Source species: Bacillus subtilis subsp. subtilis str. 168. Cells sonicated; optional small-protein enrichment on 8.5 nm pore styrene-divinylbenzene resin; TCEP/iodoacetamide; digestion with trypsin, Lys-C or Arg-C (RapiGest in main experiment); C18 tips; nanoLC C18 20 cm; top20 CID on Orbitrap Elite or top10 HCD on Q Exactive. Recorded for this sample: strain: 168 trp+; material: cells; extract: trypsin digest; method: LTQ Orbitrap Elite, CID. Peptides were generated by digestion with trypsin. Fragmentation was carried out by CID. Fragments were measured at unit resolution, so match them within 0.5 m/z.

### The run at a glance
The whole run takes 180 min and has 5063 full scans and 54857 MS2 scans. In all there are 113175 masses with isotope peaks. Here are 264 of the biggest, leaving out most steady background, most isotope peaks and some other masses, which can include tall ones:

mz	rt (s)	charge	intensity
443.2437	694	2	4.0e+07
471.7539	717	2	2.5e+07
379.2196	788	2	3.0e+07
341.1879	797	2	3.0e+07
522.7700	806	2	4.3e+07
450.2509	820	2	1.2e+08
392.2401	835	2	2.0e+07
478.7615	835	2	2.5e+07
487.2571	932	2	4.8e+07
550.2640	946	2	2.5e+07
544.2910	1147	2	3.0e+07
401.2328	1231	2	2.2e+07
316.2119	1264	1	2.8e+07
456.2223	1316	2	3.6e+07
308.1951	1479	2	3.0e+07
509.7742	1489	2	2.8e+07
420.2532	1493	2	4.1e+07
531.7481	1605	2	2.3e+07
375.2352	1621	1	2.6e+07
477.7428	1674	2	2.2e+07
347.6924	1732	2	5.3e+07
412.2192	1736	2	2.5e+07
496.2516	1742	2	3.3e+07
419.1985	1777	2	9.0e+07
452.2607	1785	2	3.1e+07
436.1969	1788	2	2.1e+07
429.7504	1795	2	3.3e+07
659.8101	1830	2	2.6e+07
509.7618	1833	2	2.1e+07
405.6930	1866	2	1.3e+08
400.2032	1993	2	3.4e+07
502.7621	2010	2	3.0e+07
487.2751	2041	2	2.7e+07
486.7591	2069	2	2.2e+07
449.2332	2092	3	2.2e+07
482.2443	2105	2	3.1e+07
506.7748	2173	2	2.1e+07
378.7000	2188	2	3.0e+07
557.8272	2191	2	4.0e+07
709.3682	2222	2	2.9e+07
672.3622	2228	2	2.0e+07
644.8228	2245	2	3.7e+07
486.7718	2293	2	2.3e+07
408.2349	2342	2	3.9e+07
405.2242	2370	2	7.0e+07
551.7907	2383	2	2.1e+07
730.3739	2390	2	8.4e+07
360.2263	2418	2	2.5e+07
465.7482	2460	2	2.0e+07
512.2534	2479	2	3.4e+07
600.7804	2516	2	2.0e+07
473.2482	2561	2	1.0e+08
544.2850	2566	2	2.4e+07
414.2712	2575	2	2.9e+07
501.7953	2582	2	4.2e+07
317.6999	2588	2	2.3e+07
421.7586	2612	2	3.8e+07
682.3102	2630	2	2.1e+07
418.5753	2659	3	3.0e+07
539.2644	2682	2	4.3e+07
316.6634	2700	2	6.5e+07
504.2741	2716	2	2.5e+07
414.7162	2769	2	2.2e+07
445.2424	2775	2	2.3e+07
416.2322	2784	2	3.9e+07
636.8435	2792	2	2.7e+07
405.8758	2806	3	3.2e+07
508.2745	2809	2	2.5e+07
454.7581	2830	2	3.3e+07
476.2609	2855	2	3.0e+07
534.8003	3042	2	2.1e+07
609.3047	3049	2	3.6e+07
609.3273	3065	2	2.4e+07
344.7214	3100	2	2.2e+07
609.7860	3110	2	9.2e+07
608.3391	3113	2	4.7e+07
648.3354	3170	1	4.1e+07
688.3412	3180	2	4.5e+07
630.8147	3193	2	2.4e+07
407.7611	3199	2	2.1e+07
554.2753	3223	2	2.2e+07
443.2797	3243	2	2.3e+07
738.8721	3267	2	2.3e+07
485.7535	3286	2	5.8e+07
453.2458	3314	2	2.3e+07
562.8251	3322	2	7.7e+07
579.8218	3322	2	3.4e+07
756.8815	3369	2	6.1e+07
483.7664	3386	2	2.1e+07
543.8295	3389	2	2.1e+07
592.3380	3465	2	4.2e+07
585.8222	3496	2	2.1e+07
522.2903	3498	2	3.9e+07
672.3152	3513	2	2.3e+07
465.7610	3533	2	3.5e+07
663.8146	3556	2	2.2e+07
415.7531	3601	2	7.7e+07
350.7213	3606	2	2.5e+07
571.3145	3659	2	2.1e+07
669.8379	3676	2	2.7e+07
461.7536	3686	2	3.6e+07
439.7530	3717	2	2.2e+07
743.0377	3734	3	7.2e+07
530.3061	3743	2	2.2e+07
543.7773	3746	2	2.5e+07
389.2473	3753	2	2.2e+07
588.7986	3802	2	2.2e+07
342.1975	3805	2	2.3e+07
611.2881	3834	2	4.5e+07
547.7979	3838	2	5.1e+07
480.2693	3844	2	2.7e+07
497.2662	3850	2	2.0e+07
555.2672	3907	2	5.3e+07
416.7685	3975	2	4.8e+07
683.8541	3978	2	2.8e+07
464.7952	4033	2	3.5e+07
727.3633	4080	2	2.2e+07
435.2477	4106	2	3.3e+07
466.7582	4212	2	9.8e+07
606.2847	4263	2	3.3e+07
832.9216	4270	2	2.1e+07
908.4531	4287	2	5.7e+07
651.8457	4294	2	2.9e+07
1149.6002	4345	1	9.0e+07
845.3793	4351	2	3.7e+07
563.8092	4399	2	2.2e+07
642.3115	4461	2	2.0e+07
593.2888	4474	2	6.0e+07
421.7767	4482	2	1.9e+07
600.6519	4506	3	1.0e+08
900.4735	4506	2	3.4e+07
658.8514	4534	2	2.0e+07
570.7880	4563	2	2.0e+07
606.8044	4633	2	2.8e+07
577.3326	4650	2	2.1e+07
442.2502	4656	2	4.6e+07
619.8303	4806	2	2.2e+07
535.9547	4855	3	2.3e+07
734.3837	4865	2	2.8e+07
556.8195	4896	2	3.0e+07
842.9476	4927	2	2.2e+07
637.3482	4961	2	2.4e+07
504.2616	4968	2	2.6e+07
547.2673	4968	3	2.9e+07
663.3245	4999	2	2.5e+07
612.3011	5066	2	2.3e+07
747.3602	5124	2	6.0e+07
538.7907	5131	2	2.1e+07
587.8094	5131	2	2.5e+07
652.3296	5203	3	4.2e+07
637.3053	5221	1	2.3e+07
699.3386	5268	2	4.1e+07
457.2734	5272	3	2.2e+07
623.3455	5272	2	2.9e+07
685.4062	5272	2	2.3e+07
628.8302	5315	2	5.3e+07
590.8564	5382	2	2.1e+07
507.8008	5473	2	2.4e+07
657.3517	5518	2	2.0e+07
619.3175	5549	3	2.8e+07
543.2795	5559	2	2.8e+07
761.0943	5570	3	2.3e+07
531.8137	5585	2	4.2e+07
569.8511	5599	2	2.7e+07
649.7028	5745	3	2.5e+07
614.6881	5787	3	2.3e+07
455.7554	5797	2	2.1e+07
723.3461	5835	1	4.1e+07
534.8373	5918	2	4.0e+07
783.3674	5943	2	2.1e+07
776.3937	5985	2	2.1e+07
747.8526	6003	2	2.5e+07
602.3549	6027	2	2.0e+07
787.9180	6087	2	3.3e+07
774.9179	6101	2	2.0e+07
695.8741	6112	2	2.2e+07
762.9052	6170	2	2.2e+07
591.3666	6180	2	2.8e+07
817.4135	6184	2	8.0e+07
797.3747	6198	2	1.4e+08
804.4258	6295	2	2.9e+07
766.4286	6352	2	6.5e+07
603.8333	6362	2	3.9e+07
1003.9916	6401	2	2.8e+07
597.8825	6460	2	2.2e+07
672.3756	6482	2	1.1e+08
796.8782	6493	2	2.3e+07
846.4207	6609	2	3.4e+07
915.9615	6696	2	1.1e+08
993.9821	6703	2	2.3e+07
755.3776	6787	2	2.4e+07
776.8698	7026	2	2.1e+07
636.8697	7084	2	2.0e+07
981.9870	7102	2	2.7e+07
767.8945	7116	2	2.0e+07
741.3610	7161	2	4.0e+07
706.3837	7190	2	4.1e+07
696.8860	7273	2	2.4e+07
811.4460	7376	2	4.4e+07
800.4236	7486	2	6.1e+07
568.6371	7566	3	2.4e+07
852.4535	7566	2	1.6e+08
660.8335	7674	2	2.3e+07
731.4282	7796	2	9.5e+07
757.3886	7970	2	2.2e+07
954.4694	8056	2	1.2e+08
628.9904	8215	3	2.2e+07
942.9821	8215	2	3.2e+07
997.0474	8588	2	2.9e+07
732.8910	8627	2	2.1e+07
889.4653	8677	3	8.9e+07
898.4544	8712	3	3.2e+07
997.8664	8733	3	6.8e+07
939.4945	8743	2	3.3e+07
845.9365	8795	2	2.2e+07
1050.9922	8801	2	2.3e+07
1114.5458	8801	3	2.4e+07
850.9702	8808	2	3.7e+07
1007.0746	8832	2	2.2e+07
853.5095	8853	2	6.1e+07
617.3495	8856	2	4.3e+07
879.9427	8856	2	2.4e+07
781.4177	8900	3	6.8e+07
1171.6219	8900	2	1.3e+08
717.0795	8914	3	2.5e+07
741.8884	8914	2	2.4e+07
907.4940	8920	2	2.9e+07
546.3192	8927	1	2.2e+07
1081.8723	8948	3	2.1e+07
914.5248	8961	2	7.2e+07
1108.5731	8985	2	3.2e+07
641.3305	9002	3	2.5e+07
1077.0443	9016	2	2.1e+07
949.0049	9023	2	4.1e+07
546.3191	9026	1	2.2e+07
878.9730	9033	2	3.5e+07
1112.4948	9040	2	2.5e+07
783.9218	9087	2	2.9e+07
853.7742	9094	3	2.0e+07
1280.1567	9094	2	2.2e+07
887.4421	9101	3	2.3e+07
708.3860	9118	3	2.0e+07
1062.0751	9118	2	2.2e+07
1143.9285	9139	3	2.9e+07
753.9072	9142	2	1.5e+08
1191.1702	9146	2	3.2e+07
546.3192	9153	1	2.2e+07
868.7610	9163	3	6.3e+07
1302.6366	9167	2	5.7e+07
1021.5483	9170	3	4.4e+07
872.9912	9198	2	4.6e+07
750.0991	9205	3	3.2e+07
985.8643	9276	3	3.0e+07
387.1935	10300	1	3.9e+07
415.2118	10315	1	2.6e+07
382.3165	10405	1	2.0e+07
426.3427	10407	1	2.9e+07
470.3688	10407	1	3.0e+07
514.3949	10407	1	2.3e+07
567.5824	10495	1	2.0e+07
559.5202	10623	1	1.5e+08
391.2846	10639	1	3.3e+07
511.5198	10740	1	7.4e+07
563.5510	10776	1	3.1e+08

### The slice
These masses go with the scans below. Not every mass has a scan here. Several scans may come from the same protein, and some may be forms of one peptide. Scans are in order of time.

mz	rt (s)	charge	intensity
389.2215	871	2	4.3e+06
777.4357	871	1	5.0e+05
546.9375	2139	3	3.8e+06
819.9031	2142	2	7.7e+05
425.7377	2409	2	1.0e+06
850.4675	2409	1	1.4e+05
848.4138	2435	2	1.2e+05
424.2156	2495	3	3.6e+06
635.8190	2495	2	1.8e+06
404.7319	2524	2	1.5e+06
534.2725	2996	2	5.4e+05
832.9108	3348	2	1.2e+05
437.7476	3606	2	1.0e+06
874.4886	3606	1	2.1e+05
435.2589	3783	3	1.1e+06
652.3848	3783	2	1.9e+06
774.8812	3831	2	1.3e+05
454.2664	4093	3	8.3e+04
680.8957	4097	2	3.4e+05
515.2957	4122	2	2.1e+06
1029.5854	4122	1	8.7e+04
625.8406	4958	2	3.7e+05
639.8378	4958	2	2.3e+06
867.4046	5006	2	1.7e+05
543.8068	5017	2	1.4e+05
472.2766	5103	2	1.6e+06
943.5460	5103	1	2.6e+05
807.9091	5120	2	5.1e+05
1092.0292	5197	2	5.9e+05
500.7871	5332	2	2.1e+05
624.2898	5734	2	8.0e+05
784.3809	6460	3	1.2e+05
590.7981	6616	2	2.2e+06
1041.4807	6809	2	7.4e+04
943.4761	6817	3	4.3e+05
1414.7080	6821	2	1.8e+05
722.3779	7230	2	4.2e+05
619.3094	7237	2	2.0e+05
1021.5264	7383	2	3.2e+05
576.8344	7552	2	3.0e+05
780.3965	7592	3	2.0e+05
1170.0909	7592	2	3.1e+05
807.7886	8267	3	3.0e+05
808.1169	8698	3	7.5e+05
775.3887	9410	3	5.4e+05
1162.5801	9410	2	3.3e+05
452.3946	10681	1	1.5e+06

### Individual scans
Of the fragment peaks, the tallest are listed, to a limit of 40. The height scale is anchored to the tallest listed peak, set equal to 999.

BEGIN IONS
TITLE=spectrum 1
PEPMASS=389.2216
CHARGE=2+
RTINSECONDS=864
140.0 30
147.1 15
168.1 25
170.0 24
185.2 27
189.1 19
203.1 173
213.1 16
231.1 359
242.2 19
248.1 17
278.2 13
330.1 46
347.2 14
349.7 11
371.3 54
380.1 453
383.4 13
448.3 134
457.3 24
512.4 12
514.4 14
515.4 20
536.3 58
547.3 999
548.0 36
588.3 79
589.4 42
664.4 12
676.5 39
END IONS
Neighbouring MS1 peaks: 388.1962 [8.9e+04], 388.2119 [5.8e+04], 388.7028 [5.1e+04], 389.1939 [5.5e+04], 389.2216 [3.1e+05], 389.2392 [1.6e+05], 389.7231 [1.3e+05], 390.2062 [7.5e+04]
Best candidate: TEVTVTK
Estimated confidence: 99%
Also possible: none found
Source protein: Uncharacterized protein YxkC (yxkC, P94356)
Assignments: y1 147.1, y2 248.1, y3 347.2, y4 448.3, y5 547.3, y6 676.5, b2 231.1, b3 330.1, a2 203.1, prec-H2O^2+ 380.1

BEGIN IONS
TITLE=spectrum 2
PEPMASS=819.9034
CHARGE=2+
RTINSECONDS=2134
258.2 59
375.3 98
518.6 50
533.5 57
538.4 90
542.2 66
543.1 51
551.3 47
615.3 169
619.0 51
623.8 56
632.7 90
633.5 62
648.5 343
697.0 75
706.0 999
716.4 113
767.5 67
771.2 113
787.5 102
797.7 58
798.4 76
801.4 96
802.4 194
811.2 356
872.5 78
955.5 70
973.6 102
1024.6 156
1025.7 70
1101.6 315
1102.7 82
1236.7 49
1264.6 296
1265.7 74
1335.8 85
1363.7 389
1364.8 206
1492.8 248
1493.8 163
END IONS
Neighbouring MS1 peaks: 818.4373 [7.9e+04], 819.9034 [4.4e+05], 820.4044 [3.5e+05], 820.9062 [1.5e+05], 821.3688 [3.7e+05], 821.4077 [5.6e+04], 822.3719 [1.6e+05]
Best candidate: VEDRDTVGTQYVEK
Estimated confidence: 99%
Also possible: none found
Source protein: Uncharacterized protein YxkC (yxkC, P94356)
Assignments: y3 375.3, y4 538.4, y6 767.5, y9 1024.6, y11^2+ 648.5, y12^2+ 706.0, b5 615.3, b6 716.4, b8 872.5, b9 973.6, b10 1101.6, b10^2+ 551.3, b11 1264.6, b12 1363.7, b13 1492.8, y2-H2O 258.2, y12-H2O^2+ 697.0, b7-H2O 797.7, b7-NH3 798.4, b9-H2O 955.5, a7 787.5, a11 1236.7, a12 1335.8, prec-H2O^2+ 811.2, y9 M+1 1025.7, b10 M+1 1102.7, b11 M+1 1265.7, b12 M+1 1364.8, b13 M+1 1493.8

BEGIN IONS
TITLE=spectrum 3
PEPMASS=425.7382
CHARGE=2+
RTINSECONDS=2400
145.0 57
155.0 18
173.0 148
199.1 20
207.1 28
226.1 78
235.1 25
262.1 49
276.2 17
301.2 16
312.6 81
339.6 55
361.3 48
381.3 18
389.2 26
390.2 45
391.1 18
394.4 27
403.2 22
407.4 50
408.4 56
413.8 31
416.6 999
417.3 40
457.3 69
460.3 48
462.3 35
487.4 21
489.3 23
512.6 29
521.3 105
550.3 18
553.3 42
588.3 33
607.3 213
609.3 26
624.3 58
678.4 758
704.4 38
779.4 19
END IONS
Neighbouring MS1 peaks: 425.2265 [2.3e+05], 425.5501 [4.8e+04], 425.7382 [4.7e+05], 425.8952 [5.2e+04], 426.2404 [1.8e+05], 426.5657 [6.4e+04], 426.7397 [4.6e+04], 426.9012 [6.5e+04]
Best candidate: ATAFAIEK
Estimated confidence: 99%
Also possible: none found
Source protein: Phenylalanine--tRNA ligase beta subunit (pheT, P17922)
Assignments: y2 276.2, y3 389.2, y4 460.3, y5 607.3, y6 678.4, y7^2+ 390.2, b2 173.0, b5 462.3, b7 704.4, b3-H2O 226.1, prec-H2O^2+ 416.6

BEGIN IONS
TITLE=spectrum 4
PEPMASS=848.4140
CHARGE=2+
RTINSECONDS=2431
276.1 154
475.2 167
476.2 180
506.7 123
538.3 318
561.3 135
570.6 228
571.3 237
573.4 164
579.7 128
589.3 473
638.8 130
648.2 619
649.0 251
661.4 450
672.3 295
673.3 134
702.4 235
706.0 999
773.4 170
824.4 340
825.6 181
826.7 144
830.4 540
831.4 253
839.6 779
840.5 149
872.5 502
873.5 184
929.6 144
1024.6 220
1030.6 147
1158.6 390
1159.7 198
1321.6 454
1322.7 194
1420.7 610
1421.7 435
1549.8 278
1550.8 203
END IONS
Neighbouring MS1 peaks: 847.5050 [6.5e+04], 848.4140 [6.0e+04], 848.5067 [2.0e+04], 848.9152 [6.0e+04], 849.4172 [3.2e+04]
Relative to scan 2, the neutral mass is about 57.02 Da heavier. The peaks in common include scan 2's y4, y9, y11^2+ and y12^2+. Moved by the same mass: that scan's b5 to 672.3, b6 to 773.4, b8 to 929.6, b9 to 1030.6, b10 to 1158.6.
Best candidate: [Carbamidomethyl]-VEDRDTVGTQYVEK
Estimated confidence: 60%
Also possible: VE[Carbamidomethyl]DRDTVGTQYVEK (confidence 10%); other (confidence 30%)
Source protein: Uncharacterized protein YxkC (yxkC, P94356), if the peptide is right
Assignments (first sequence): y2 276.1, y4 538.3, y7 824.4, y9 1024.6, y10^2+ 570.6, y11^2+ 648.2, y12^2+ 706.0, b5 672.3, b6 773.4, b7 872.5, b8 929.6, b9 1030.6, b10 1158.6, b11 1321.6, b11^2+ 661.4, b12 1420.7, b13 1549.8, y10-H2O^2+ 561.3, prec-H2O^2+ 839.6, b5 M+1 673.3, b7 M+1 873.5, b10 M+1 1159.7, b11 M+1 1322.7, b12 M+1 1421.7, b13 M+1 1550.8

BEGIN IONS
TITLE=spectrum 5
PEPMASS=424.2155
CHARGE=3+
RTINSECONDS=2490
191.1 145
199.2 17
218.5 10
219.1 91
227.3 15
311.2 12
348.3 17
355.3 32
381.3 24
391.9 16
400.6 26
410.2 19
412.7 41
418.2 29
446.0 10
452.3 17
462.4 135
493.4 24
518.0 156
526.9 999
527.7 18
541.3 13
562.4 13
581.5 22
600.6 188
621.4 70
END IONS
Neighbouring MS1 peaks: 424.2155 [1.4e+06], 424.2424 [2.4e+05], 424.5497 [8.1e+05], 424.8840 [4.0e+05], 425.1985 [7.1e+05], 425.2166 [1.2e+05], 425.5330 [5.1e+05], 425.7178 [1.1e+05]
Best candidate: AFEVDKEAYAK
Estimated confidence: 99%
Also possible: none found
Source protein: Uncharacterized protein YxkC (yxkC, P94356)
Assignments: y3 381.3, y5 581.5, y6^2+ 355.3, y7^2+ 412.7, y8^2+ 462.4, y9^2+ 526.9, y10^2+ 600.6, y10^3+ 400.6, b2 219.1, b5 562.4, y9-H2O^2+ 518.0, y3^2+ or a2 191.1

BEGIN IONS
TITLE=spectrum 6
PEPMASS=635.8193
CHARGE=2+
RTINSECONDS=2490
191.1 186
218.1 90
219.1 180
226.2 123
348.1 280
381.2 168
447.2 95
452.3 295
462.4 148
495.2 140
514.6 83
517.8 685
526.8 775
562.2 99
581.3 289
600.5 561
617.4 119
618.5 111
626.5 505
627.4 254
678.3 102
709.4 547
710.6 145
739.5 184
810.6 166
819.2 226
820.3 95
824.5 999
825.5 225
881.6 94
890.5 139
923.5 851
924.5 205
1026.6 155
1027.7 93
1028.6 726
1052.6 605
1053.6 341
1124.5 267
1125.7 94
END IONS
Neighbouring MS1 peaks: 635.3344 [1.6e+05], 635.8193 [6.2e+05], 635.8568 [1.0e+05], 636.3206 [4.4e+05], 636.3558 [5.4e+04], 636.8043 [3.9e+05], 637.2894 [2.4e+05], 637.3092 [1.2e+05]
The same neutral mass as scan 5, at another charge and at about the same time. Shared peaks include that scan's b2, b5, y3, y5, y8^2+, y9^2+ and y10^2+.
Best candidate: AFEVDKEAYAK
Estimated confidence: 99%
Also possible: none found
Source protein: Uncharacterized protein YxkC (yxkC, P94356)
Assignments: y2 218.1, y3 381.2, y4 452.3, y5 581.3, y6 709.4, y7 824.5, y8 923.5, y8^2+ 462.4, y9 1052.6, y9^2+ 526.8, y10^2+ 600.5, b2 219.1, b3 348.1, b4 447.2, b5 562.2, b8 890.5, b10 1124.5, a2 191.1, prec-H2O^2+ 626.5, y7 M+1 825.5, y8 M+1 924.5

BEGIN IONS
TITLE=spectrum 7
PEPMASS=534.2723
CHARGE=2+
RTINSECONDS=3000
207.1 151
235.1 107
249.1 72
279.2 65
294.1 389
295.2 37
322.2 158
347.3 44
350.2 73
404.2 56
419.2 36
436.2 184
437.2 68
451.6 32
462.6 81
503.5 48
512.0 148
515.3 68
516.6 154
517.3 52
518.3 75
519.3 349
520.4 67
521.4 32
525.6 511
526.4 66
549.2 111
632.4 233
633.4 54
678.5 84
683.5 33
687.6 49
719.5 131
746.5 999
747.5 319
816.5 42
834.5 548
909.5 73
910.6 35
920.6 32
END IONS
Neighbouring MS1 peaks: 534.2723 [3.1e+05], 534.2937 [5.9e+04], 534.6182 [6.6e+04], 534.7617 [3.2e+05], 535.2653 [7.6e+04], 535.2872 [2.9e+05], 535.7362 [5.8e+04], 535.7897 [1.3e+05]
Best candidate: [Carbamidomethyl]-TYNIGDTVK
Estimated confidence: 80%
Also possible: other (confidence 20%)
Source protein: Uncharacterized protein YxkC (yxkC, P94356), if the peptide is right
Assignments: y3 347.3, y5 519.3, y6 632.4, y7 746.5, y8 909.5, b2 322.2, b3 436.2, b4 549.2, b3-NH3 419.2, a2 294.1, prec-H2O^2+ 525.6, b3 M+1 437.2, y5 M+1 520.4, y6 M+1 633.4, y7 M+1 747.5, y8 M+1 910.6

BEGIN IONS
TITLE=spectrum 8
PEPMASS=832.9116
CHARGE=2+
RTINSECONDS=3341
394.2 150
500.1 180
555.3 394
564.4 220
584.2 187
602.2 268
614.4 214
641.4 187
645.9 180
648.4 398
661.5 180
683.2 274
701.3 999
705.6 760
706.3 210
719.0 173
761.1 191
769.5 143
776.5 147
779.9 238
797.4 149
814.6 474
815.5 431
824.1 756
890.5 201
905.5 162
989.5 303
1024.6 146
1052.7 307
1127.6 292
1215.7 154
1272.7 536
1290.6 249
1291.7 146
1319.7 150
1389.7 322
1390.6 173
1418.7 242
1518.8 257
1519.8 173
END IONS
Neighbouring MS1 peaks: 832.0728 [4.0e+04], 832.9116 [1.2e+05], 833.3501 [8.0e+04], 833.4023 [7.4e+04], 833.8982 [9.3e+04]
Relative to scan 2, the neutral mass is about 26.02 Da heavier. The peaks in common include that scan's y9. Shifted by that mass, divided by the ion's charge: that scan's b5 to 641.4, b10 to 1127.6, b10^2+ to 564.4, b11 to 1290.6, b12 to 1389.7.
Best candidate: [Delta:H(2)C(2)]-VEDRDTVGTQYVEK
Estimated confidence: 60%
Also possible: other (confidence 40%)
Source protein: Uncharacterized protein YxkC (yxkC, P94356), if the peptide is right
Assignments: y9 1024.6, b5 641.4, b10 1127.6, b10^2+ 564.4, b11 1290.6, b11^2+ 645.9, b12 1389.7, b13 1518.8, y8-H2O 905.5, b11-H2O 1272.7, y11^2+ or y5-H2O 648.4, prec-H2O^2+ 824.1, b11 M+1 1291.7, b12 M+1 1390.6, b13 M+1 1519.8

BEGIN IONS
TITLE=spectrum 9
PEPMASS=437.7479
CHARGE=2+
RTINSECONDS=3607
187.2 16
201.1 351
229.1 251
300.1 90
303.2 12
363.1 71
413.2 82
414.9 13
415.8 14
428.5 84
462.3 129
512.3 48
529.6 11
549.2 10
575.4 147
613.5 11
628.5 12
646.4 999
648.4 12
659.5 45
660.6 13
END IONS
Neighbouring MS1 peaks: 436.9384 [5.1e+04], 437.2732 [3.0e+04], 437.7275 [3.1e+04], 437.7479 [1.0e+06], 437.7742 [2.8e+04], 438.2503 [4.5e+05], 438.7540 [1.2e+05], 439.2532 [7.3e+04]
Best candidate: DIALVTDK
Estimated confidence: 99%
Also possible: none found
Source protein: Phenylalanine--tRNA ligase beta subunit (pheT, P17922)
Assignments: y3 363.1, y4 462.3, y5 575.4, y6 646.4, b2 229.1, b3 300.1, b4 413.2, b5 512.3, a2 201.1, prec-H2O^2+ 428.5

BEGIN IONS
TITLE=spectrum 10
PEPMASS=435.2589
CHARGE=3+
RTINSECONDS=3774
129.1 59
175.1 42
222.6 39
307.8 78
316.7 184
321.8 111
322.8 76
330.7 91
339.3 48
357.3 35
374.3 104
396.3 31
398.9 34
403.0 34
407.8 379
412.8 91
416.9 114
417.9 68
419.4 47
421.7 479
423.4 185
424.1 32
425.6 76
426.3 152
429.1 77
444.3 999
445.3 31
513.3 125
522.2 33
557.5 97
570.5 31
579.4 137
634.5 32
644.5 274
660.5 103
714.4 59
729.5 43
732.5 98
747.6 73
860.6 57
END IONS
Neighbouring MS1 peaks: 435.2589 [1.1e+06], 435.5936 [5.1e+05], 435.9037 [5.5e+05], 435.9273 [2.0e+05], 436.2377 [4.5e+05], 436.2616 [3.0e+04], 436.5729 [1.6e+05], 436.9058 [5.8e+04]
Best candidate: KPISSFSIPTVK
Estimated confidence: 99%
Also possible: none found
Source protein: Uncharacterized protein YxkC (yxkC, P94356)
Assignments: y4 444.3, y5 557.5, y6 644.5, y7^2+ 396.3, b3 339.3, b4 426.3, b5 513.3, b6 660.5, b6^2+ 330.7, b7 747.6, b7^2+ 374.3, b8 860.6, y1-H2O 129.1, b6-H2O^2+ 321.8, b7-H2O 729.5, b8-H2O^2+ 421.7, b11-H2O^2+ 570.5, b11^2+ or y11-H2O^2+ 579.4, y4 M+1 445.3

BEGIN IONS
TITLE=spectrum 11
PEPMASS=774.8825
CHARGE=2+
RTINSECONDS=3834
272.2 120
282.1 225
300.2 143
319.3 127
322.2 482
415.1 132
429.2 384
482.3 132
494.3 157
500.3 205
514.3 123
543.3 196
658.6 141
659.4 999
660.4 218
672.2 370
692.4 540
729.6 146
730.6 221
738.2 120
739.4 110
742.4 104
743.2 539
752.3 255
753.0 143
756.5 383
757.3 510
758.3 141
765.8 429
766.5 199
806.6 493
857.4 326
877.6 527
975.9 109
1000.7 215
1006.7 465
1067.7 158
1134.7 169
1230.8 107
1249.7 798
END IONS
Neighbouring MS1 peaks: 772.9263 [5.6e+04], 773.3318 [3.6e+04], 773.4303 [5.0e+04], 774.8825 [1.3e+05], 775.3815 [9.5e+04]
Best candidate: [Carbamidomethyl]-IEDQEANPLYTAK
Estimated confidence: 65%
Also possible: other (confidence 35%)
Source protein: Phenylalanine--tRNA ligase beta subunit (pheT, P17922), if the peptide is right
Assignments: y3 319.3, y4 482.3, y6 692.4, y7 806.6, y8 877.6, y9 1006.7, y10 1134.7, y11 1249.7, b2 300.2, b3 415.1, b4 543.3, b5 672.2, b6 743.2, b7 857.4, b9 1067.7, b10 1230.8, b2-H2O 282.1, a2 272.2, prec-H2O^2+ 765.8

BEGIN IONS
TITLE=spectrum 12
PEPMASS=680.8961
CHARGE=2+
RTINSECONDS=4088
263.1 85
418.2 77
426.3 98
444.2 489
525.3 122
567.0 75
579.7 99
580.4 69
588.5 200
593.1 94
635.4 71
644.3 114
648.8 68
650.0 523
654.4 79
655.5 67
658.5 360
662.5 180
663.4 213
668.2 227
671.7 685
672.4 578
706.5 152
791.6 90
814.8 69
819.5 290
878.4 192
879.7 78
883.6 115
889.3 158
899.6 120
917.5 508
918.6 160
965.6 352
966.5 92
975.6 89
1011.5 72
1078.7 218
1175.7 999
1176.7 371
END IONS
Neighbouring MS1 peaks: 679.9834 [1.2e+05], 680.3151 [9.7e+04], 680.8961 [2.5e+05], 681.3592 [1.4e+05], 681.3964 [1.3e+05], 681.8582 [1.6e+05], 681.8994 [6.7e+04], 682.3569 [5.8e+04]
Against scan 10, this peptide measures about 57.02 Da heavier. Shared peaks include that scan's y4 and y6. Shifted by that mass: scan 10's b8 to 917.5.
Best candidate: [Carbamidomethyl]-KPISSFSIPTVK
Estimated confidence: 85%
Also possible: K[Carbamidomethyl]PISSFSIPTVK (confidence 5%)
Source protein: Uncharacterized protein YxkC (yxkC, P94356)
Assignments (first sequence): y4 444.2, y6 644.3, y7 791.6, y8 878.4, y9 965.6, y10 1078.7, y11 1175.7, y11^2+ 588.5, b8 917.5, y4-H2O 426.3, prec-H2O^2+ 671.7, b8 M+1 918.6, y9 M+1 966.5, y11 M+1 1176.7

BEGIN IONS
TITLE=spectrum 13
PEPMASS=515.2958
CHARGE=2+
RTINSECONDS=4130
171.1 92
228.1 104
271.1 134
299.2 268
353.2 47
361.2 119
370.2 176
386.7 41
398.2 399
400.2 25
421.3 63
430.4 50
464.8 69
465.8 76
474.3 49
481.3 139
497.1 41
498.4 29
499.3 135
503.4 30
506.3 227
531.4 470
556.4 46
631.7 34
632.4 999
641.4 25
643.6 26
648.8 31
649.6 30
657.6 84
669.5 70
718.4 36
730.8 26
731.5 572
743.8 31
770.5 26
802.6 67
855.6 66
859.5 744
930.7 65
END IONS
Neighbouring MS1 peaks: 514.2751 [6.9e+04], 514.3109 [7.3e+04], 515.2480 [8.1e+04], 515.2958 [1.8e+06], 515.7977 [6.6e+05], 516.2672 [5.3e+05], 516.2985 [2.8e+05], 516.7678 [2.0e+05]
Best candidate: VAGAVTGLWR
Estimated confidence: 99%
Also possible: none found
Source protein: Phenylalanine--tRNA ligase beta subunit (pheT, P17922)
Assignments: y2 361.2, y3 474.3, y4 531.4, y5 632.4, y6 731.5, y7 802.6, y8 859.5, y8^2+ 430.4, y9 930.7, y9^2+ 465.8, b2 171.1, b3 228.1, b4 299.2, b5 398.2, b6 499.3, b7 556.4, b8 669.5, b9 855.6, b6-H2O 481.3, a4 271.1, a5 370.2, prec-H2O^2+ 506.3

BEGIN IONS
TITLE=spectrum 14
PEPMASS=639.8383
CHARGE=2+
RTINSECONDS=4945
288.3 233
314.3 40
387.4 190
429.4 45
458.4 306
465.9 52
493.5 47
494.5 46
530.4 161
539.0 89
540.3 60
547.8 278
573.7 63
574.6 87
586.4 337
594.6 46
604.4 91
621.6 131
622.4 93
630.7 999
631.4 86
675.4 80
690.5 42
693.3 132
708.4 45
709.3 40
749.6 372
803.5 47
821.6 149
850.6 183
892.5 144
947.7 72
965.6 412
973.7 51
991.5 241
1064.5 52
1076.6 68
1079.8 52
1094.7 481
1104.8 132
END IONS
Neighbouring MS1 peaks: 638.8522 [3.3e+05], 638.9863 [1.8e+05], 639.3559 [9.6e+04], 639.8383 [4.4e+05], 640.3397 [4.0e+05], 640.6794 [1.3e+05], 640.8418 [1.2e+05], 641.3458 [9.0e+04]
Best candidate: ALEDTYQAVLR
Estimated confidence: 99%
Also possible: none found
Source protein: Phenylalanine--tRNA ligase beta subunit (pheT, P17922)
Assignments: y2 288.3, y3 387.4, y4 458.4, y5 586.4, y6 749.6, y7 850.6, y8 965.6, y9 1094.7, y9^2+ 547.8, y10^2+ 604.4, b3 314.3, b4 429.4, b5 530.4, b6 693.3, b7 821.6, b8 892.5, b9 991.5, b10 1104.8, y8-H2O 947.7, y9-H2O 1076.6, y9-H2O^2+ 539.0, b6-H2O 675.4, b7-H2O 803.5, prec-H2O^2+ 630.7

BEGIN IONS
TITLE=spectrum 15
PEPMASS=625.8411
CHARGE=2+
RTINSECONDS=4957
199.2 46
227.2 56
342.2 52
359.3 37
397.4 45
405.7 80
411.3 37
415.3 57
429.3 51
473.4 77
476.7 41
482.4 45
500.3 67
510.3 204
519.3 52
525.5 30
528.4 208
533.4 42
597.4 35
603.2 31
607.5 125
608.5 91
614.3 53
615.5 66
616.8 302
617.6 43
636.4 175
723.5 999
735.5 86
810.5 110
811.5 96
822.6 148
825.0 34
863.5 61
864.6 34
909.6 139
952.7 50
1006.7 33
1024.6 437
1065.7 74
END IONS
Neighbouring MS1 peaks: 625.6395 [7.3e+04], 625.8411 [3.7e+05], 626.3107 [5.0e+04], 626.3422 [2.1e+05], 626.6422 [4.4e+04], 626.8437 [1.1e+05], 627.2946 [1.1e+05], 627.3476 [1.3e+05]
Best candidate: LLDSVSYNLAR
Estimated confidence: 99%
Also possible: none found
Source protein: Phenylalanine--tRNA ligase beta subunit (pheT, P17922)
Assignments: y3 359.3, y4 473.4, y5 636.4, y6 723.5, y7 822.6, y8 909.6, y9 1024.6, b2 227.2, b4 429.3, b5 528.4, b6 615.5, y9-H2O 1006.7, b4-H2O 411.3, b5-H2O 510.3, b6-H2O 597.4, a2 199.2, a5 500.3, prec-H2O^2+ 616.8

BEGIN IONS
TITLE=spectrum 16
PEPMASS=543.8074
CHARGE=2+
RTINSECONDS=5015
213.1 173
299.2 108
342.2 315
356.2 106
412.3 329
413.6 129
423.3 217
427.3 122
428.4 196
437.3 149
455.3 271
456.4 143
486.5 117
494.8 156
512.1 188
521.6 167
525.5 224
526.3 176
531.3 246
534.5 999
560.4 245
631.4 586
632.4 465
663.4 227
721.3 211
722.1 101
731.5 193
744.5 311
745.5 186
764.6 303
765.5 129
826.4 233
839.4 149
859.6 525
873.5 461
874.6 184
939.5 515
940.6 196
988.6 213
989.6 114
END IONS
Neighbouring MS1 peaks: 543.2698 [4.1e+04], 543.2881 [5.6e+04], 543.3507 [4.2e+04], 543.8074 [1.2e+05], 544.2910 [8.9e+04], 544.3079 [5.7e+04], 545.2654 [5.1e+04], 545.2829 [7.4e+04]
Best candidate: [Carbamidomethyl]-VAGAVTGLWR
Estimated confidence: 30%
Also possible: other (confidence 70%)
Source protein: Phenylalanine--tRNA ligase beta subunit (pheT, P17922), if the peptide is right
Assignments: y4 531.3, y5 632.4, y6 731.5, y8 859.6, b4 356.2, b5 455.3, b5-H2O 437.3, a5 427.3, prec-H2O^2+ 534.5

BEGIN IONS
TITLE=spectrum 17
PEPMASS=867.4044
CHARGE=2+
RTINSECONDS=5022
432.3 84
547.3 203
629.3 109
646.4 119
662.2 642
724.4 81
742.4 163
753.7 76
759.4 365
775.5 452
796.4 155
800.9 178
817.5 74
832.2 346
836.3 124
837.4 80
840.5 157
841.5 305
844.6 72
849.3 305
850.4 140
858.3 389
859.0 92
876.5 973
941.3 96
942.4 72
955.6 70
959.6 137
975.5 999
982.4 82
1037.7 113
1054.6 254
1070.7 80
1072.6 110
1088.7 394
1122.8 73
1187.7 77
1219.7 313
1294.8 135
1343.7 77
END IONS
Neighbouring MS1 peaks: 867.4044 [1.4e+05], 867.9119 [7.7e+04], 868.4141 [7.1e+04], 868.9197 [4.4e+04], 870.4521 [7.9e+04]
Best candidate: AAENEMIVTLDDQER
Estimated confidence: 99%
Also possible: none found
Source protein: Phenylalanine--tRNA ligase beta subunit (pheT, P17922)
Assignments: y3 432.3, y4 547.3, y5 662.2, y6 775.5, y7 876.5, y8 975.5, y9 1088.7, y10 1219.7, y13^2+ 796.4, y14^2+ 832.2, b6 646.4, b7 759.4, b9 959.6, b10 1072.6, b11 1187.7, y9-H2O 1070.7, b6-NH3 629.3, b7-NH3 742.4, b8-H2O 840.5, b8-NH3 841.5, b10-H2O 1054.6, prec-H2O^2+ 858.3

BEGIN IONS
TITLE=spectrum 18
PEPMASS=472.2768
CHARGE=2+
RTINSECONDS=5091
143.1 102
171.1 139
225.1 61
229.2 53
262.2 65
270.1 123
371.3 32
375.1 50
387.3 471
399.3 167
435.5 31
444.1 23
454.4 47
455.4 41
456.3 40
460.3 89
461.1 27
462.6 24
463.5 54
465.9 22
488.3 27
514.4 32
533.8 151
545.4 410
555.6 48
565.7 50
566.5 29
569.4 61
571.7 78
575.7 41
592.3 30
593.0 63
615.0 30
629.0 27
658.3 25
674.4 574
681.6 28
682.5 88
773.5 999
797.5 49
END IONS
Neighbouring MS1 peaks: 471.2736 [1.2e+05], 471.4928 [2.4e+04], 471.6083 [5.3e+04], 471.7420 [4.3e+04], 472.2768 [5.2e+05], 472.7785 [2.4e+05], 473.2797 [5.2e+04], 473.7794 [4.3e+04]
Best candidate: GIVEGLLDK
Estimated confidence: 99%
Also possible: none found
Source protein: Phenylalanine--tRNA ligase beta subunit (pheT, P17922)
Assignments: y2 262.2, y3 375.1, y4 488.3, y5 545.4, y6 674.4, y7 773.5, y7^2+ 387.3, b2 171.1, b3 270.1, b4 399.3, b5 456.3, b6 569.4, b7 682.5, b8 797.5, a2 143.1, a4 371.3, prec-H2O^2+ 463.5

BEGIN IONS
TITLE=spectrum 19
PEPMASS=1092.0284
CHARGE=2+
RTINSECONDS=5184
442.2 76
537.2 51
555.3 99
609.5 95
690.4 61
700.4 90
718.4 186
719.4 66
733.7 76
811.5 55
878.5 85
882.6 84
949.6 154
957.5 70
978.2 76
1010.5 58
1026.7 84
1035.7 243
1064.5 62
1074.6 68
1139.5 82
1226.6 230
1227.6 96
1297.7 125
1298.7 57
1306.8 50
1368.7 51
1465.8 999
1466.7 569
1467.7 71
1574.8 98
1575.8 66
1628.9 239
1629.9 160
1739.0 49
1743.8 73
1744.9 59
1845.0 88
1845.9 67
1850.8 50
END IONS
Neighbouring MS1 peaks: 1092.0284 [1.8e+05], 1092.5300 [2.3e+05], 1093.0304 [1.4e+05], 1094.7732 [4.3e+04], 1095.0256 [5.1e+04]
Best candidate: LPQTDYPAASEQASDYISVK
Estimated confidence: 99%
Also possible: none found
Source protein: Phenylalanine--tRNA ligase beta subunit (pheT, P17922)
Assignments: y5 609.5, y7 811.5, y8 882.6, y9 1010.5, y10 1139.5, y11 1226.6, y12 1297.7, y13 1368.7, y14 1465.8, y14^2+ 733.7, y15 1628.9, y16 1743.8, y17 1845.0, y19^2+ 1035.7, b5 555.3, b6 718.4, b9 957.5, b15 1574.8, b17 1850.8, y18-H2O^2+ 978.2, b5-H2O 537.2, b6-H2O 700.4, a6 690.4, b10-H2O or y19-H2O^2+ 1026.7, b6 M+1 719.4, y11 M+1 1227.6, y12 M+1 1298.7, y14 M+1 1466.7, b15 M+1 1575.8, y15 M+1 1629.9, y16 M+1 1744.9, y17 M+1 1845.9

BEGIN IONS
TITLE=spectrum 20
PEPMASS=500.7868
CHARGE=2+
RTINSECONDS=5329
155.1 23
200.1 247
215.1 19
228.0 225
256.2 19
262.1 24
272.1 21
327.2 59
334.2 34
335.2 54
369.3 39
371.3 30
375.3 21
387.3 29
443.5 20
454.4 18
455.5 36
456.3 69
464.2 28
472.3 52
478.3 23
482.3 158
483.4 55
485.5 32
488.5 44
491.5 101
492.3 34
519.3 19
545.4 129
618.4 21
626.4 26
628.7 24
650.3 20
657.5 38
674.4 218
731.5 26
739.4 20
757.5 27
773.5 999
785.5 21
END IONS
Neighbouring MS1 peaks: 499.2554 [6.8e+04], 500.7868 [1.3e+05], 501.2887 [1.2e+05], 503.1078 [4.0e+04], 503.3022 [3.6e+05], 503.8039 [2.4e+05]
Compared with scan 18, the neutral mass is about 57.02 Da heavier. Recurring here: that scan's y2, y3, y5, y6, y7 and y7^2+. Moved by the same mass: scan 18's b2 to 228.0, b3 to 327.2, b4 to 456.3, b6 to 626.4.
Best candidate: [Carbamidomethyl]-GIVEGLLDK
Estimated confidence: 60%
Also possible: other (confidence 40%)
Source protein: Phenylalanine--tRNA ligase beta subunit (pheT, P17922), if the peptide is right
Assignments: y2 262.1, y3 375.3, y5 545.4, y6 674.4, y7 773.5, y7^2+ 387.3, b2 228.0, b3 327.2, b4 456.3, b6 626.4, a2 200.1, prec-H2O^2+ 491.5

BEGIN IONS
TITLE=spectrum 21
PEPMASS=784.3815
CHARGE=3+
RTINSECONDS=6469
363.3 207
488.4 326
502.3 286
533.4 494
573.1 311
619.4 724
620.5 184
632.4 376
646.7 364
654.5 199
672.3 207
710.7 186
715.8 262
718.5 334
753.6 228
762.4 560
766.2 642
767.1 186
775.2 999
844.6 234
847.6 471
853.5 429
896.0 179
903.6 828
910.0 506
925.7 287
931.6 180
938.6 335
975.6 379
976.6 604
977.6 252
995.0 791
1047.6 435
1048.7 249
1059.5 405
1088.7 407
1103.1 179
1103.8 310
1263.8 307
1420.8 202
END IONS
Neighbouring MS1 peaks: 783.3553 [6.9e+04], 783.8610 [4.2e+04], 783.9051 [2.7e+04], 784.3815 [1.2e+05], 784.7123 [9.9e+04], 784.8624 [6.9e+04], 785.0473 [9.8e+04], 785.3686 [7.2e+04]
Best candidate: LRGEESN[Deamidated]GMIC[Carbamidomethyl]SLQELGIESK
Estimated confidence: 90%
Also possible: none found
Source protein: Phenylalanine--tRNA ligase beta subunit (pheT, P17922)
Assignments: y3 363.3, y5 533.4, y6 646.7, y8 903.6, y10 1103.8, y11 1263.8, y11^2+ 632.4, b8 844.6, b9 975.6, b9^2+ 488.4, b10 1088.7, b15^2+ 853.5, b16^2+ 910.0, b17^2+ 938.6, b18^2+ 995.0, b19^2+ 1059.5, b20^2+ 1103.1, b6-H2O 654.5, a13 1420.8

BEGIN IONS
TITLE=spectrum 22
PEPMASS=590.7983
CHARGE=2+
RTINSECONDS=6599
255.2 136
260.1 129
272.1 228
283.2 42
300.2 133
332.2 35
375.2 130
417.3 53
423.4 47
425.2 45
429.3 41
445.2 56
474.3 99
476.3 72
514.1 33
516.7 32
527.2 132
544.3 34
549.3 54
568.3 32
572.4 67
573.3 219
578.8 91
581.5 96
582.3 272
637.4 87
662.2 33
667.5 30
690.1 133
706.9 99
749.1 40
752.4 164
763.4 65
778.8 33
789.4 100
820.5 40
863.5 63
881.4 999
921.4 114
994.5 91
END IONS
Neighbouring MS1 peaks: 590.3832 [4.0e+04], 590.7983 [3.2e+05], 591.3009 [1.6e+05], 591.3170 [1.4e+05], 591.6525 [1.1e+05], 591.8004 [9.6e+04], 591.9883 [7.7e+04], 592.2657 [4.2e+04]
Best candidate: WLEDYVDLK
Estimated confidence: 99%
Also possible: none found
Source protein: Phenylalanine--tRNA ligase beta subunit (pheT, P17922)
Assignments: y2 260.1, y3 375.2, y4 474.3, y5 637.4, y6 752.4, y7 881.4, y8 994.5, b2 300.2, b3 429.3, b4 544.3, b7 921.4, y7-H2O 863.5, b2-NH3 283.2, a2 272.1

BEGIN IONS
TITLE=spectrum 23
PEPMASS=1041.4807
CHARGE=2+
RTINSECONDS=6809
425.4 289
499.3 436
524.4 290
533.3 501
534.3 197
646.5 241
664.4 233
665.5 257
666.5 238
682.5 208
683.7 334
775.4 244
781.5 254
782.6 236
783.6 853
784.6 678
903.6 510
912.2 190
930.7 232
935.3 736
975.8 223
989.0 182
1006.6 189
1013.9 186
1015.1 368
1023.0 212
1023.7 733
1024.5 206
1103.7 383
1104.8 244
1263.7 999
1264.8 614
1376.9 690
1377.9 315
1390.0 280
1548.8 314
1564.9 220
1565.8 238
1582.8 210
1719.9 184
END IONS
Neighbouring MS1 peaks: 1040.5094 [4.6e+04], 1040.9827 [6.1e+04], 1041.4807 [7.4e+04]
Best candidate: GEESNGMIC[Carbamidomethyl]SLQELGIESK picked at isotope +1
Estimated confidence: 90%
Also possible: none found
Source protein: Phenylalanine--tRNA ligase beta subunit (pheT, P17922)
Assignments: y5 533.3, y6 646.5, y7 775.4, y8 903.6, y10 1103.7, y11 1263.7, y12 1376.9, y14 1564.9, b14 1548.8, b5-H2O 499.3, y5 M+1 534.3, y10 M+1 1104.8, y11 M+1 1264.8, y12 M+1 1377.9, y14 M+1 1565.8

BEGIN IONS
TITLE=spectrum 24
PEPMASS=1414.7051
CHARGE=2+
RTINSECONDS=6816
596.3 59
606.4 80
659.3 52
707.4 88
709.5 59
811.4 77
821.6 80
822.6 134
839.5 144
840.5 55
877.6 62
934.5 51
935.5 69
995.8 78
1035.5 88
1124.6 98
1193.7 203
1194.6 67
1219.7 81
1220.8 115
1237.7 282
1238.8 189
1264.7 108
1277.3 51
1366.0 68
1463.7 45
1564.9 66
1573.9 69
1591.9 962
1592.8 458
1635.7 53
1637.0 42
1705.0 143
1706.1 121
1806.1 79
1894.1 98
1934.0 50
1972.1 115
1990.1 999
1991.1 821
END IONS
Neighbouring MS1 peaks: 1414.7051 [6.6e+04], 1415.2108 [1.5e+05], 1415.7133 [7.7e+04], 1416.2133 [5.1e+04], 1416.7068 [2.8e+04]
Best candidate: LYGYDNIPSTLPETAGTTGGLTPYQAK
Estimated confidence: 90%
Also possible: none found
Source protein: Phenylalanine--tRNA ligase beta subunit (pheT, P17922)
Assignments: y5 606.4, y6 707.4, y8 877.6, y9 934.5, y10 1035.5, y12 1193.7, y13 1264.7, y16 1591.9, y17 1705.0, y18 1806.1, y20 1990.1, b7 839.5, b10 1124.6, b11 1237.7, b13 1463.7, b14 1564.9, b15 1635.7, y16-H2O 1573.9, y20-H2O 1972.1, b6-NH3 709.5, b7-NH3 822.6, b11-H2O 1219.7, b11-NH3 1220.8, b19-H2O 1934.0, a7 811.4, b7 M+1 840.5, y12 M+1 1194.6, b11 M+1 1238.8, y16 M+1 1592.8, y17 M+1 1706.1, y20 M+1 1991.1

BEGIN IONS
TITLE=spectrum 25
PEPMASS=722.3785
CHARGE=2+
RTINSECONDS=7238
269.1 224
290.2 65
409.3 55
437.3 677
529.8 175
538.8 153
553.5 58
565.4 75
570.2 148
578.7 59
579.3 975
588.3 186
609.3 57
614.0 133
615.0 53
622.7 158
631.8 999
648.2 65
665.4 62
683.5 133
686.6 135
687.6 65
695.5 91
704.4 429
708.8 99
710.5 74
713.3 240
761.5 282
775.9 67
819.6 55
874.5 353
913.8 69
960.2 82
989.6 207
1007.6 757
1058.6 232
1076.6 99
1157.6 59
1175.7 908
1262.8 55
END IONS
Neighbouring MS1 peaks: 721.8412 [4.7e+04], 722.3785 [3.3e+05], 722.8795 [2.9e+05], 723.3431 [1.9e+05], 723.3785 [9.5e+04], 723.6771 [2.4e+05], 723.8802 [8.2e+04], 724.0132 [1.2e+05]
Best candidate: HSLVPNLLDSVSY
Estimated confidence: 99%
Also possible: none found
Source protein: Phenylalanine--tRNA ligase beta subunit (pheT, P17922)
Assignments: y2 269.1, y5 570.2, y6 683.5, y9 1007.6, b4 437.3, b7 761.5, b8 874.5, b9 989.6, b10 1076.6, b10^2+ 538.8, b11 1175.7, b11^2+ 588.3, b12 1262.8, b12^2+ 631.8, y6-H2O 665.4, b10-H2O 1058.6, b10-H2O^2+ 529.8, b11-H2O 1157.6, a4 409.3, prec-H2O^2+ 713.3

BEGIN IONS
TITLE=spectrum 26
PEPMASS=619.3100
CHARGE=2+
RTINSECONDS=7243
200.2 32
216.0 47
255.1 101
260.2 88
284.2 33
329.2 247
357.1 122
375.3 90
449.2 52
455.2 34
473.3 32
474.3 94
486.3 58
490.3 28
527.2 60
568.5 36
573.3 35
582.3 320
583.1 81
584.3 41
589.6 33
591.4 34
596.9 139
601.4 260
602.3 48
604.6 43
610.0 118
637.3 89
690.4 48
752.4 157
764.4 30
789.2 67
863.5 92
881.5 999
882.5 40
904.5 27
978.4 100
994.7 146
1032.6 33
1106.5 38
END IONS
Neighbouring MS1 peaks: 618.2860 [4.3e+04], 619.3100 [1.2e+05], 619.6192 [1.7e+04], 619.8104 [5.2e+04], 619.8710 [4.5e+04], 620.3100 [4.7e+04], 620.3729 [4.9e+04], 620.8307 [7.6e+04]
Compared with scan 22, this peptide measures about 57.02 Da heavier. Shared peaks include scan 22's y2, y3, y4, y5, y6, y7 and y8. Moved by the same mass: scan 22's b2 to 357.1, b3 to 486.3, b4 to 601.4, b7 to 978.4.
Best candidate: [Carbamidomethyl]-WLEDYVDLK
Estimated confidence: 90%
Also possible: none found
Source protein: Phenylalanine--tRNA ligase beta subunit (pheT, P17922)
Assignments: y2 260.2, y3 375.3, y4 474.3, y5 637.3, y6 752.4, y7 881.5, y8 994.7, b2 357.1, b3 486.3, b4 601.4, b5 764.4, b6 863.5, b7 978.4, a1 216.0, a2 329.2, a4 573.3, prec-H2O^2+ 610.0, b4 M+1 602.3, y7 M+1 882.5

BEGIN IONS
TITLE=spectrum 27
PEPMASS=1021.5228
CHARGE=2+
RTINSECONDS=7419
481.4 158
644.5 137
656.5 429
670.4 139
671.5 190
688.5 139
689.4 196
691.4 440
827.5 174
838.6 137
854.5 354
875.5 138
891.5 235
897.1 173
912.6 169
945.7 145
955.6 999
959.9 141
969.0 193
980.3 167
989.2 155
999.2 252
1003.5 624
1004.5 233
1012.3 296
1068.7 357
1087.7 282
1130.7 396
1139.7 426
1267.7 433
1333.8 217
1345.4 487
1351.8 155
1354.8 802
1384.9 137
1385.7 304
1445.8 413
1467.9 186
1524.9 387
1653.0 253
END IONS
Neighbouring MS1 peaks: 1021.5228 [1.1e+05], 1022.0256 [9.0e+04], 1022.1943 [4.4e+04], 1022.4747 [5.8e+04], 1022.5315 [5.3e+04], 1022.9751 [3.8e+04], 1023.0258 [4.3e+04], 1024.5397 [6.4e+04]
Best candidate: FLEGAGLSQAITYSLTNEK
Estimated confidence: 99%
Also possible: none found
Source protein: Phenylalanine--tRNA ligase beta subunit (pheT, P17922)
Assignments: y6 691.4, y7 854.5, y8 955.6, y9 1068.7, y10 1139.7, y11 1267.7, y12 1354.8, y13 1467.9, y14 1524.9, y17^2+ 891.5, b7 688.5, b11 1087.7, b13 1351.8, b7-H2O 670.4, b7-NH3 671.5, b13-H2O 1333.8, y16 or b16 1653.0

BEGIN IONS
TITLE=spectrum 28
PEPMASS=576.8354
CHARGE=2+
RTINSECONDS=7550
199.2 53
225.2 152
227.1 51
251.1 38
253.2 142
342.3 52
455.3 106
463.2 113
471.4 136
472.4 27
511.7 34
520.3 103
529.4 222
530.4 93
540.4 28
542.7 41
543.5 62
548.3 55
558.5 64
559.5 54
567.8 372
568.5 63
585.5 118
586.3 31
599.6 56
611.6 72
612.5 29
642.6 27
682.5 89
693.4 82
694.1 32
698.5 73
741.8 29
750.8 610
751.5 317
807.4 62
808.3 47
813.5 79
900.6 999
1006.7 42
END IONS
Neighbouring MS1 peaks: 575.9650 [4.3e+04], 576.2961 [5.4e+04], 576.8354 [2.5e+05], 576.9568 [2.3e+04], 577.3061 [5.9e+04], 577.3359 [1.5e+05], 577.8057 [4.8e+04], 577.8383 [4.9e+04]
Best candidate: [Delta:H(2)C(2)]-ILSDLNPNIK
Estimated confidence: 75%
Also possible: other (confidence 25%)
Source protein: Uncharacterized protein YxkC (yxkC, P94356), if the peptide is right
Assignments: y4 471.4, y5 585.5, y6 698.5, y7 813.5, y8 900.6, b2 253.2, b4 455.3, b6 682.5, b9 1006.7, a2 225.2, a5 540.4, a7 751.5, prec-H2O^2+ 567.8, y4 M+1 472.4, y5 M+1 586.3

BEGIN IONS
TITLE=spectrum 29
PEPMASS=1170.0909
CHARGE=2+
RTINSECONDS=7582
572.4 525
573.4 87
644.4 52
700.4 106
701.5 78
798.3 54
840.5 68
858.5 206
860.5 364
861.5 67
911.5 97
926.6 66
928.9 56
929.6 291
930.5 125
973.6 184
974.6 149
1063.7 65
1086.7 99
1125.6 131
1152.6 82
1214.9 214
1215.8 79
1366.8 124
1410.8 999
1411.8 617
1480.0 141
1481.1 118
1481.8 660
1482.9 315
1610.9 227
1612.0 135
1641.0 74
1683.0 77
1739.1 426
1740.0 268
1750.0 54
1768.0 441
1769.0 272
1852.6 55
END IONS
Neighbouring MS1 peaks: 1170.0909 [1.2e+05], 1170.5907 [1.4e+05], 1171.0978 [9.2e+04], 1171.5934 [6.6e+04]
Best candidate: C[Carbamidomethyl]LVDIGAEAPVQIIC[Carbamidomethyl]GAPNVDK
Estimated confidence: 99%
Also possible: none found
Source protein: Phenylalanine--tRNA ligase beta subunit (pheT, P17922)
Assignments: y5 572.4, y7 700.4, y8 860.5, y9 973.6, y10 1086.7, y11 1214.9, y13 1410.8, y14 1481.8, y15 1610.9, y17 1739.1, y18^2+ 926.6, b8 858.5, b9 929.6, b11 1125.6, b13 1366.8, b14 1480.0, b17 1768.0, b8-H2O 840.5, b9-H2O 911.5, b17-H2O 1750.0, y8 M+1 861.5, b9 M+1 930.5, y11 M+1 1215.8, y13 M+1 1411.8, b14 M+1 1481.1, y14 M+1 1482.9, y15 M+1 1612.0, y17 M+1 1740.0, b17 M+1 1769.0

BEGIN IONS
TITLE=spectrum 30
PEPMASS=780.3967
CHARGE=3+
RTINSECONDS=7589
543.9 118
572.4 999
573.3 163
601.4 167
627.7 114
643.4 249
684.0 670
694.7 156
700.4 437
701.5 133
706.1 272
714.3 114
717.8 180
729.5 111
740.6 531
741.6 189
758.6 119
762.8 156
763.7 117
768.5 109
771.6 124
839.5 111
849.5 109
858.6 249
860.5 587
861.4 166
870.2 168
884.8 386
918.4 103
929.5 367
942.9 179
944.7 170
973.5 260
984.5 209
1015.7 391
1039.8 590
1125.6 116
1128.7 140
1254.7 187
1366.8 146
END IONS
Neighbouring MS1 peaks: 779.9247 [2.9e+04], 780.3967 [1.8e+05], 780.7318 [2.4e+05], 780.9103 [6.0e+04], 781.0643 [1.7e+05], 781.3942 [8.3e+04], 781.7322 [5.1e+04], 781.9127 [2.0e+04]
The same neutral mass as scan 29, at another charge and at about the same time. The peaks in common include scan 29's b8, b9, b11, b13, y5, y7, y8 and y9.
Best candidate: C[Carbamidomethyl]LVDIGAEAPVQIIC[Carbamidomethyl]GAPNVDK
Estimated confidence: 99%
Also possible: none found
Source protein: Phenylalanine--tRNA ligase beta subunit (pheT, P17922)
Assignments: y5 572.4, y6 643.4, y7 700.4, y8 860.5, y9 973.5, y10^2+ 543.9, y13^2+ 706.1, y17^2+ 870.2, y19^2+ 984.5, b5 601.4, b7 729.5, b8 858.6, b9 929.5, b11 1125.6, b12^2+ 627.7, b13 1366.8, b13^2+ 684.0, b14^2+ 740.6, b17^2+ 884.8, b20^2+ 1039.8, y5 M+1 573.3, y8 M+1 861.4

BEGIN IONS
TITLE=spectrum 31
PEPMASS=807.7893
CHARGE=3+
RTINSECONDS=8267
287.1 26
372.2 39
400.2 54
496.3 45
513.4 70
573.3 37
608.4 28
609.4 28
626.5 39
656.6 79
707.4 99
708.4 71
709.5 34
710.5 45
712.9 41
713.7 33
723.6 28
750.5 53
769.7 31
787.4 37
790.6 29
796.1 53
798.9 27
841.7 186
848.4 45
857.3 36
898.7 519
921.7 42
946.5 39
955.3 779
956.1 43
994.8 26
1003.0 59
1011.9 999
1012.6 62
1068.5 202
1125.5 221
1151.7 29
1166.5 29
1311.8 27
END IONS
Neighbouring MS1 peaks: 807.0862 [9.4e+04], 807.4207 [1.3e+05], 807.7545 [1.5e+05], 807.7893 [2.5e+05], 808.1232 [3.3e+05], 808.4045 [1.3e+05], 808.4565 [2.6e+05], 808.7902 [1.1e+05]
Best candidate: TANILLNGSLIGFIGQVHPSLEK
Estimated confidence: 99%
Also possible: none found
Source protein: Phenylalanine--tRNA ligase beta subunit (pheT, P17922)
Assignments: y5 573.3, y6 710.5, y12 1311.8, y12^2+ 656.6, y14^2+ 769.7, y16^2+ 841.7, y17^2+ 898.7, y18^2+ 955.3, y19^2+ 1011.9, y20^2+ 1068.5, y21^2+ 1125.5, b4 400.2, b5 513.4, b6 626.5, y22-H2O^2+ 1151.7, b5-NH3 496.3, b6-H2O 608.4

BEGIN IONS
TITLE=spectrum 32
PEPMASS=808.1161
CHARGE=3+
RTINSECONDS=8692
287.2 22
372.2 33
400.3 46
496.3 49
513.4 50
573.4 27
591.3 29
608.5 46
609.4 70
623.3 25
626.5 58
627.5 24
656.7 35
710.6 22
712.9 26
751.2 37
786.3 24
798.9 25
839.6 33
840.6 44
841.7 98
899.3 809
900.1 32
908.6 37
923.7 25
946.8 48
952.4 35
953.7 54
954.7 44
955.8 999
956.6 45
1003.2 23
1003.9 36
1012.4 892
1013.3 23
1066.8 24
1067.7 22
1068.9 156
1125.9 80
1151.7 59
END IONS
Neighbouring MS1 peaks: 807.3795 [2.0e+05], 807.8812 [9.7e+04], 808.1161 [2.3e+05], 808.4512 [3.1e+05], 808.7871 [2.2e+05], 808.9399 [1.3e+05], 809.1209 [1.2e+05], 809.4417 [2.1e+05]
Compared with scan 31, this peptide measures about 0.98 Da heavier. The peaks in common include scan 31's b4, b5, b6, y5, y16^2+, y19^2+, y20^2+ and y21^2+.
Best candidate: TANILLN[Deamidated]GSLIGFIGQVHPSLEK
Estimated confidence: 90%
Also possible: none found
Source protein: Phenylalanine--tRNA ligase beta subunit (pheT, P17922)
Assignments: y5 573.4, y16^2+ 841.7, y17^2+ 899.3, y18^2+ 955.8, y19^2+ 1012.4, y20^2+ 1068.9, y21^2+ 1125.9, b3 287.2, b4 400.3, b5 513.4, b6 626.5, b5-NH3 496.3, b6-H2O 608.5, b6-NH3 609.4, b6 M+1 627.5

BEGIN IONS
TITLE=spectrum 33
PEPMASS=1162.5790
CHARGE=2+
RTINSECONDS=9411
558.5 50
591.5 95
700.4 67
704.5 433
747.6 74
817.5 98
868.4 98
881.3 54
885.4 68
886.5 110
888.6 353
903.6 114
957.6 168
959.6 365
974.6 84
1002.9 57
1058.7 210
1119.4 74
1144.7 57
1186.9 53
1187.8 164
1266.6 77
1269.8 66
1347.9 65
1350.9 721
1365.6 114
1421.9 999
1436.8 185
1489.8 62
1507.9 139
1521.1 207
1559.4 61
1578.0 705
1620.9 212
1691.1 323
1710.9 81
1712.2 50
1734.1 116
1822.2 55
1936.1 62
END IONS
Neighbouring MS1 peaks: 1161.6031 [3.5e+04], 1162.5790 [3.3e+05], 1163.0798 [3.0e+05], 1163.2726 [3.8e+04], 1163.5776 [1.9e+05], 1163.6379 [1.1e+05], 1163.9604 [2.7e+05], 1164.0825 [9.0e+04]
Best candidate: ADAMNMLGVAYEVAAILDTEVK
Estimated confidence: 99%
Also possible: none found
Source protein: Phenylalanine--tRNA ligase beta subunit (pheT, P17922)
Assignments: y5 591.5, y6 704.5, y7 817.5, y8 888.6, y9 959.6, y10 1058.7, y11 1187.8, y12 1350.9, y13 1421.9, y14 1521.1, y15 1578.0, y16 1691.1, y17 1822.2, y18 1936.1, b7 747.6, b9 903.6, b10 974.6, b12 1266.6, b13 1365.6, b14 1436.8, b15 1507.9, b16 1620.9, b17 1734.1, b9-H2O 885.4, b9-NH3 886.5, b10-NH3 957.6, b11-H2O 1119.4, b13-H2O 1347.9, b15-H2O 1489.8

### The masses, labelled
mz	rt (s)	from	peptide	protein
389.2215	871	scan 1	TEVTVTK	yxkC
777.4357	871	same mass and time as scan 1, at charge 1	TEVTVTK	yxkC
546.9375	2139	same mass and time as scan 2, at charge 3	VEDRDTVGTQYVEK	yxkC
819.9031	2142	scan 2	VEDRDTVGTQYVEK	yxkC
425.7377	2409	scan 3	ATAFAIEK	pheT
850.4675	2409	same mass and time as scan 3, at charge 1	ATAFAIEK	pheT
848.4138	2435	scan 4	[Carbamidomethyl]-VEDRDTVGTQYVEK (uncertain)	yxkC, if the peptide is right
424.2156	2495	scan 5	AFEVDKEAYAK	yxkC
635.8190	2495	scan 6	AFEVDKEAYAK	yxkC
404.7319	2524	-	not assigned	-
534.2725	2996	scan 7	[Carbamidomethyl]-TYNIGDTVK (uncertain)	yxkC, if the peptide is right
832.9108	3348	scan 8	[Delta:H(2)C(2)]-VEDRDTVGTQYVEK (uncertain)	yxkC, if the peptide is right
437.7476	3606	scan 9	DIALVTDK	pheT
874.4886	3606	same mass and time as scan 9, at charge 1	DIALVTDK	pheT
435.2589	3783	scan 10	KPISSFSIPTVK	yxkC
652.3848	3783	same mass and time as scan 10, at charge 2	KPISSFSIPTVK	yxkC
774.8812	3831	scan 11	[Carbamidomethyl]-IEDQEANPLYTAK (uncertain)	pheT, if the peptide is right
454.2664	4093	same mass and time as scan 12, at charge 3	[Carbamidomethyl]-KPISSFSIPTVK (site uncertain)	yxkC
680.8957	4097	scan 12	[Carbamidomethyl]-KPISSFSIPTVK (site uncertain)	yxkC
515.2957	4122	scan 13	VAGAVTGLWR	pheT
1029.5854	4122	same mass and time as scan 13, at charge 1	VAGAVTGLWR	pheT
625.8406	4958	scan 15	LLDSVSYNLAR	pheT
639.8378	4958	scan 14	ALEDTYQAVLR	pheT
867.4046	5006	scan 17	AAENEMIVTLDDQER	pheT
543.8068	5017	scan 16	[Carbamidomethyl]-VAGAVTGLWR (only a guess)	pheT, if the peptide is right
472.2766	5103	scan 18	GIVEGLLDK	pheT
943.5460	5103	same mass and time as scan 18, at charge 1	GIVEGLLDK	pheT
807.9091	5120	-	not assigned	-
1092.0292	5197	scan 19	LPQTDYPAASEQASDYISVK	pheT
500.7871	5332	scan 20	[Carbamidomethyl]-GIVEGLLDK (uncertain)	pheT, if the peptide is right
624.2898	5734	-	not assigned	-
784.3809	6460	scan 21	LRGEESN[Deamidated]GMIC[Carbamidomethyl]SLQELGIESK	pheT
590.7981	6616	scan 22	WLEDYVDLK	pheT
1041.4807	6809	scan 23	GEESNGMIC[Carbamidomethyl]SLQELGIESK picked at isotope +1	pheT
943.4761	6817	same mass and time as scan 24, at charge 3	LYGYDNIPSTLPETAGTTGGLTPYQAK	pheT
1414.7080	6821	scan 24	LYGYDNIPSTLPETAGTTGGLTPYQAK	pheT
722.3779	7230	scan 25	HSLVPNLLDSVSY	pheT
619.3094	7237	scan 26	[Carbamidomethyl]-WLEDYVDLK	pheT
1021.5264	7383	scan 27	FLEGAGLSQAITYSLTNEK	pheT
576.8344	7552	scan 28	[Delta:H(2)C(2)]-ILSDLNPNIK (uncertain)	yxkC, if the peptide is right
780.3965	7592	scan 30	C[Carbamidomethyl]LVDIGAEAPVQIIC[Carbamidomethyl]GAPNVDK	pheT
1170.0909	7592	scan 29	C[Carbamidomethyl]LVDIGAEAPVQIIC[Carbamidomethyl]GAPNVDK	pheT
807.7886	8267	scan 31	TANILLNGSLIGFIGQVHPSLEK	pheT
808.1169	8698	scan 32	TANILLN[Deamidated]GSLIGFIGQVHPSLEK	pheT
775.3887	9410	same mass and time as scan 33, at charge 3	ADAMNMLGVAYEVAAILDTEVK	pheT
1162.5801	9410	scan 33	ADAMNMLGVAYEVAAILDTEVK	pheT
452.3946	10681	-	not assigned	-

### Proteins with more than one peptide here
- Scans 1, 2, 5, 6, 10 and 12: 4 peptides of Uncharacterized protein YxkC (yxkC, P94356). These scans cover residues 57-77, 98-109 and 154-164 of its 180 residues. Scans 4, 7, 8 and 28 may belong here too.
- Scans 3, 9, 13, 14, 15, 17, 18, 19, 21, 22, 23, 24, 25, 26, 27, 29, 30, 31, 32 and 33: 17 peptides of Phenylalanine--tRNA ligase beta subunit (pheT, P17922). These scans cover residues 7-15, 66-87, 111-131, 174-215, 290-304, 476-502, 509-527, 529-536, 555-571, 600-609, 627-635, 657-679, 718-725 and 793-803 of its 804 residues. Scans 11, 16 and 20 may belong here too.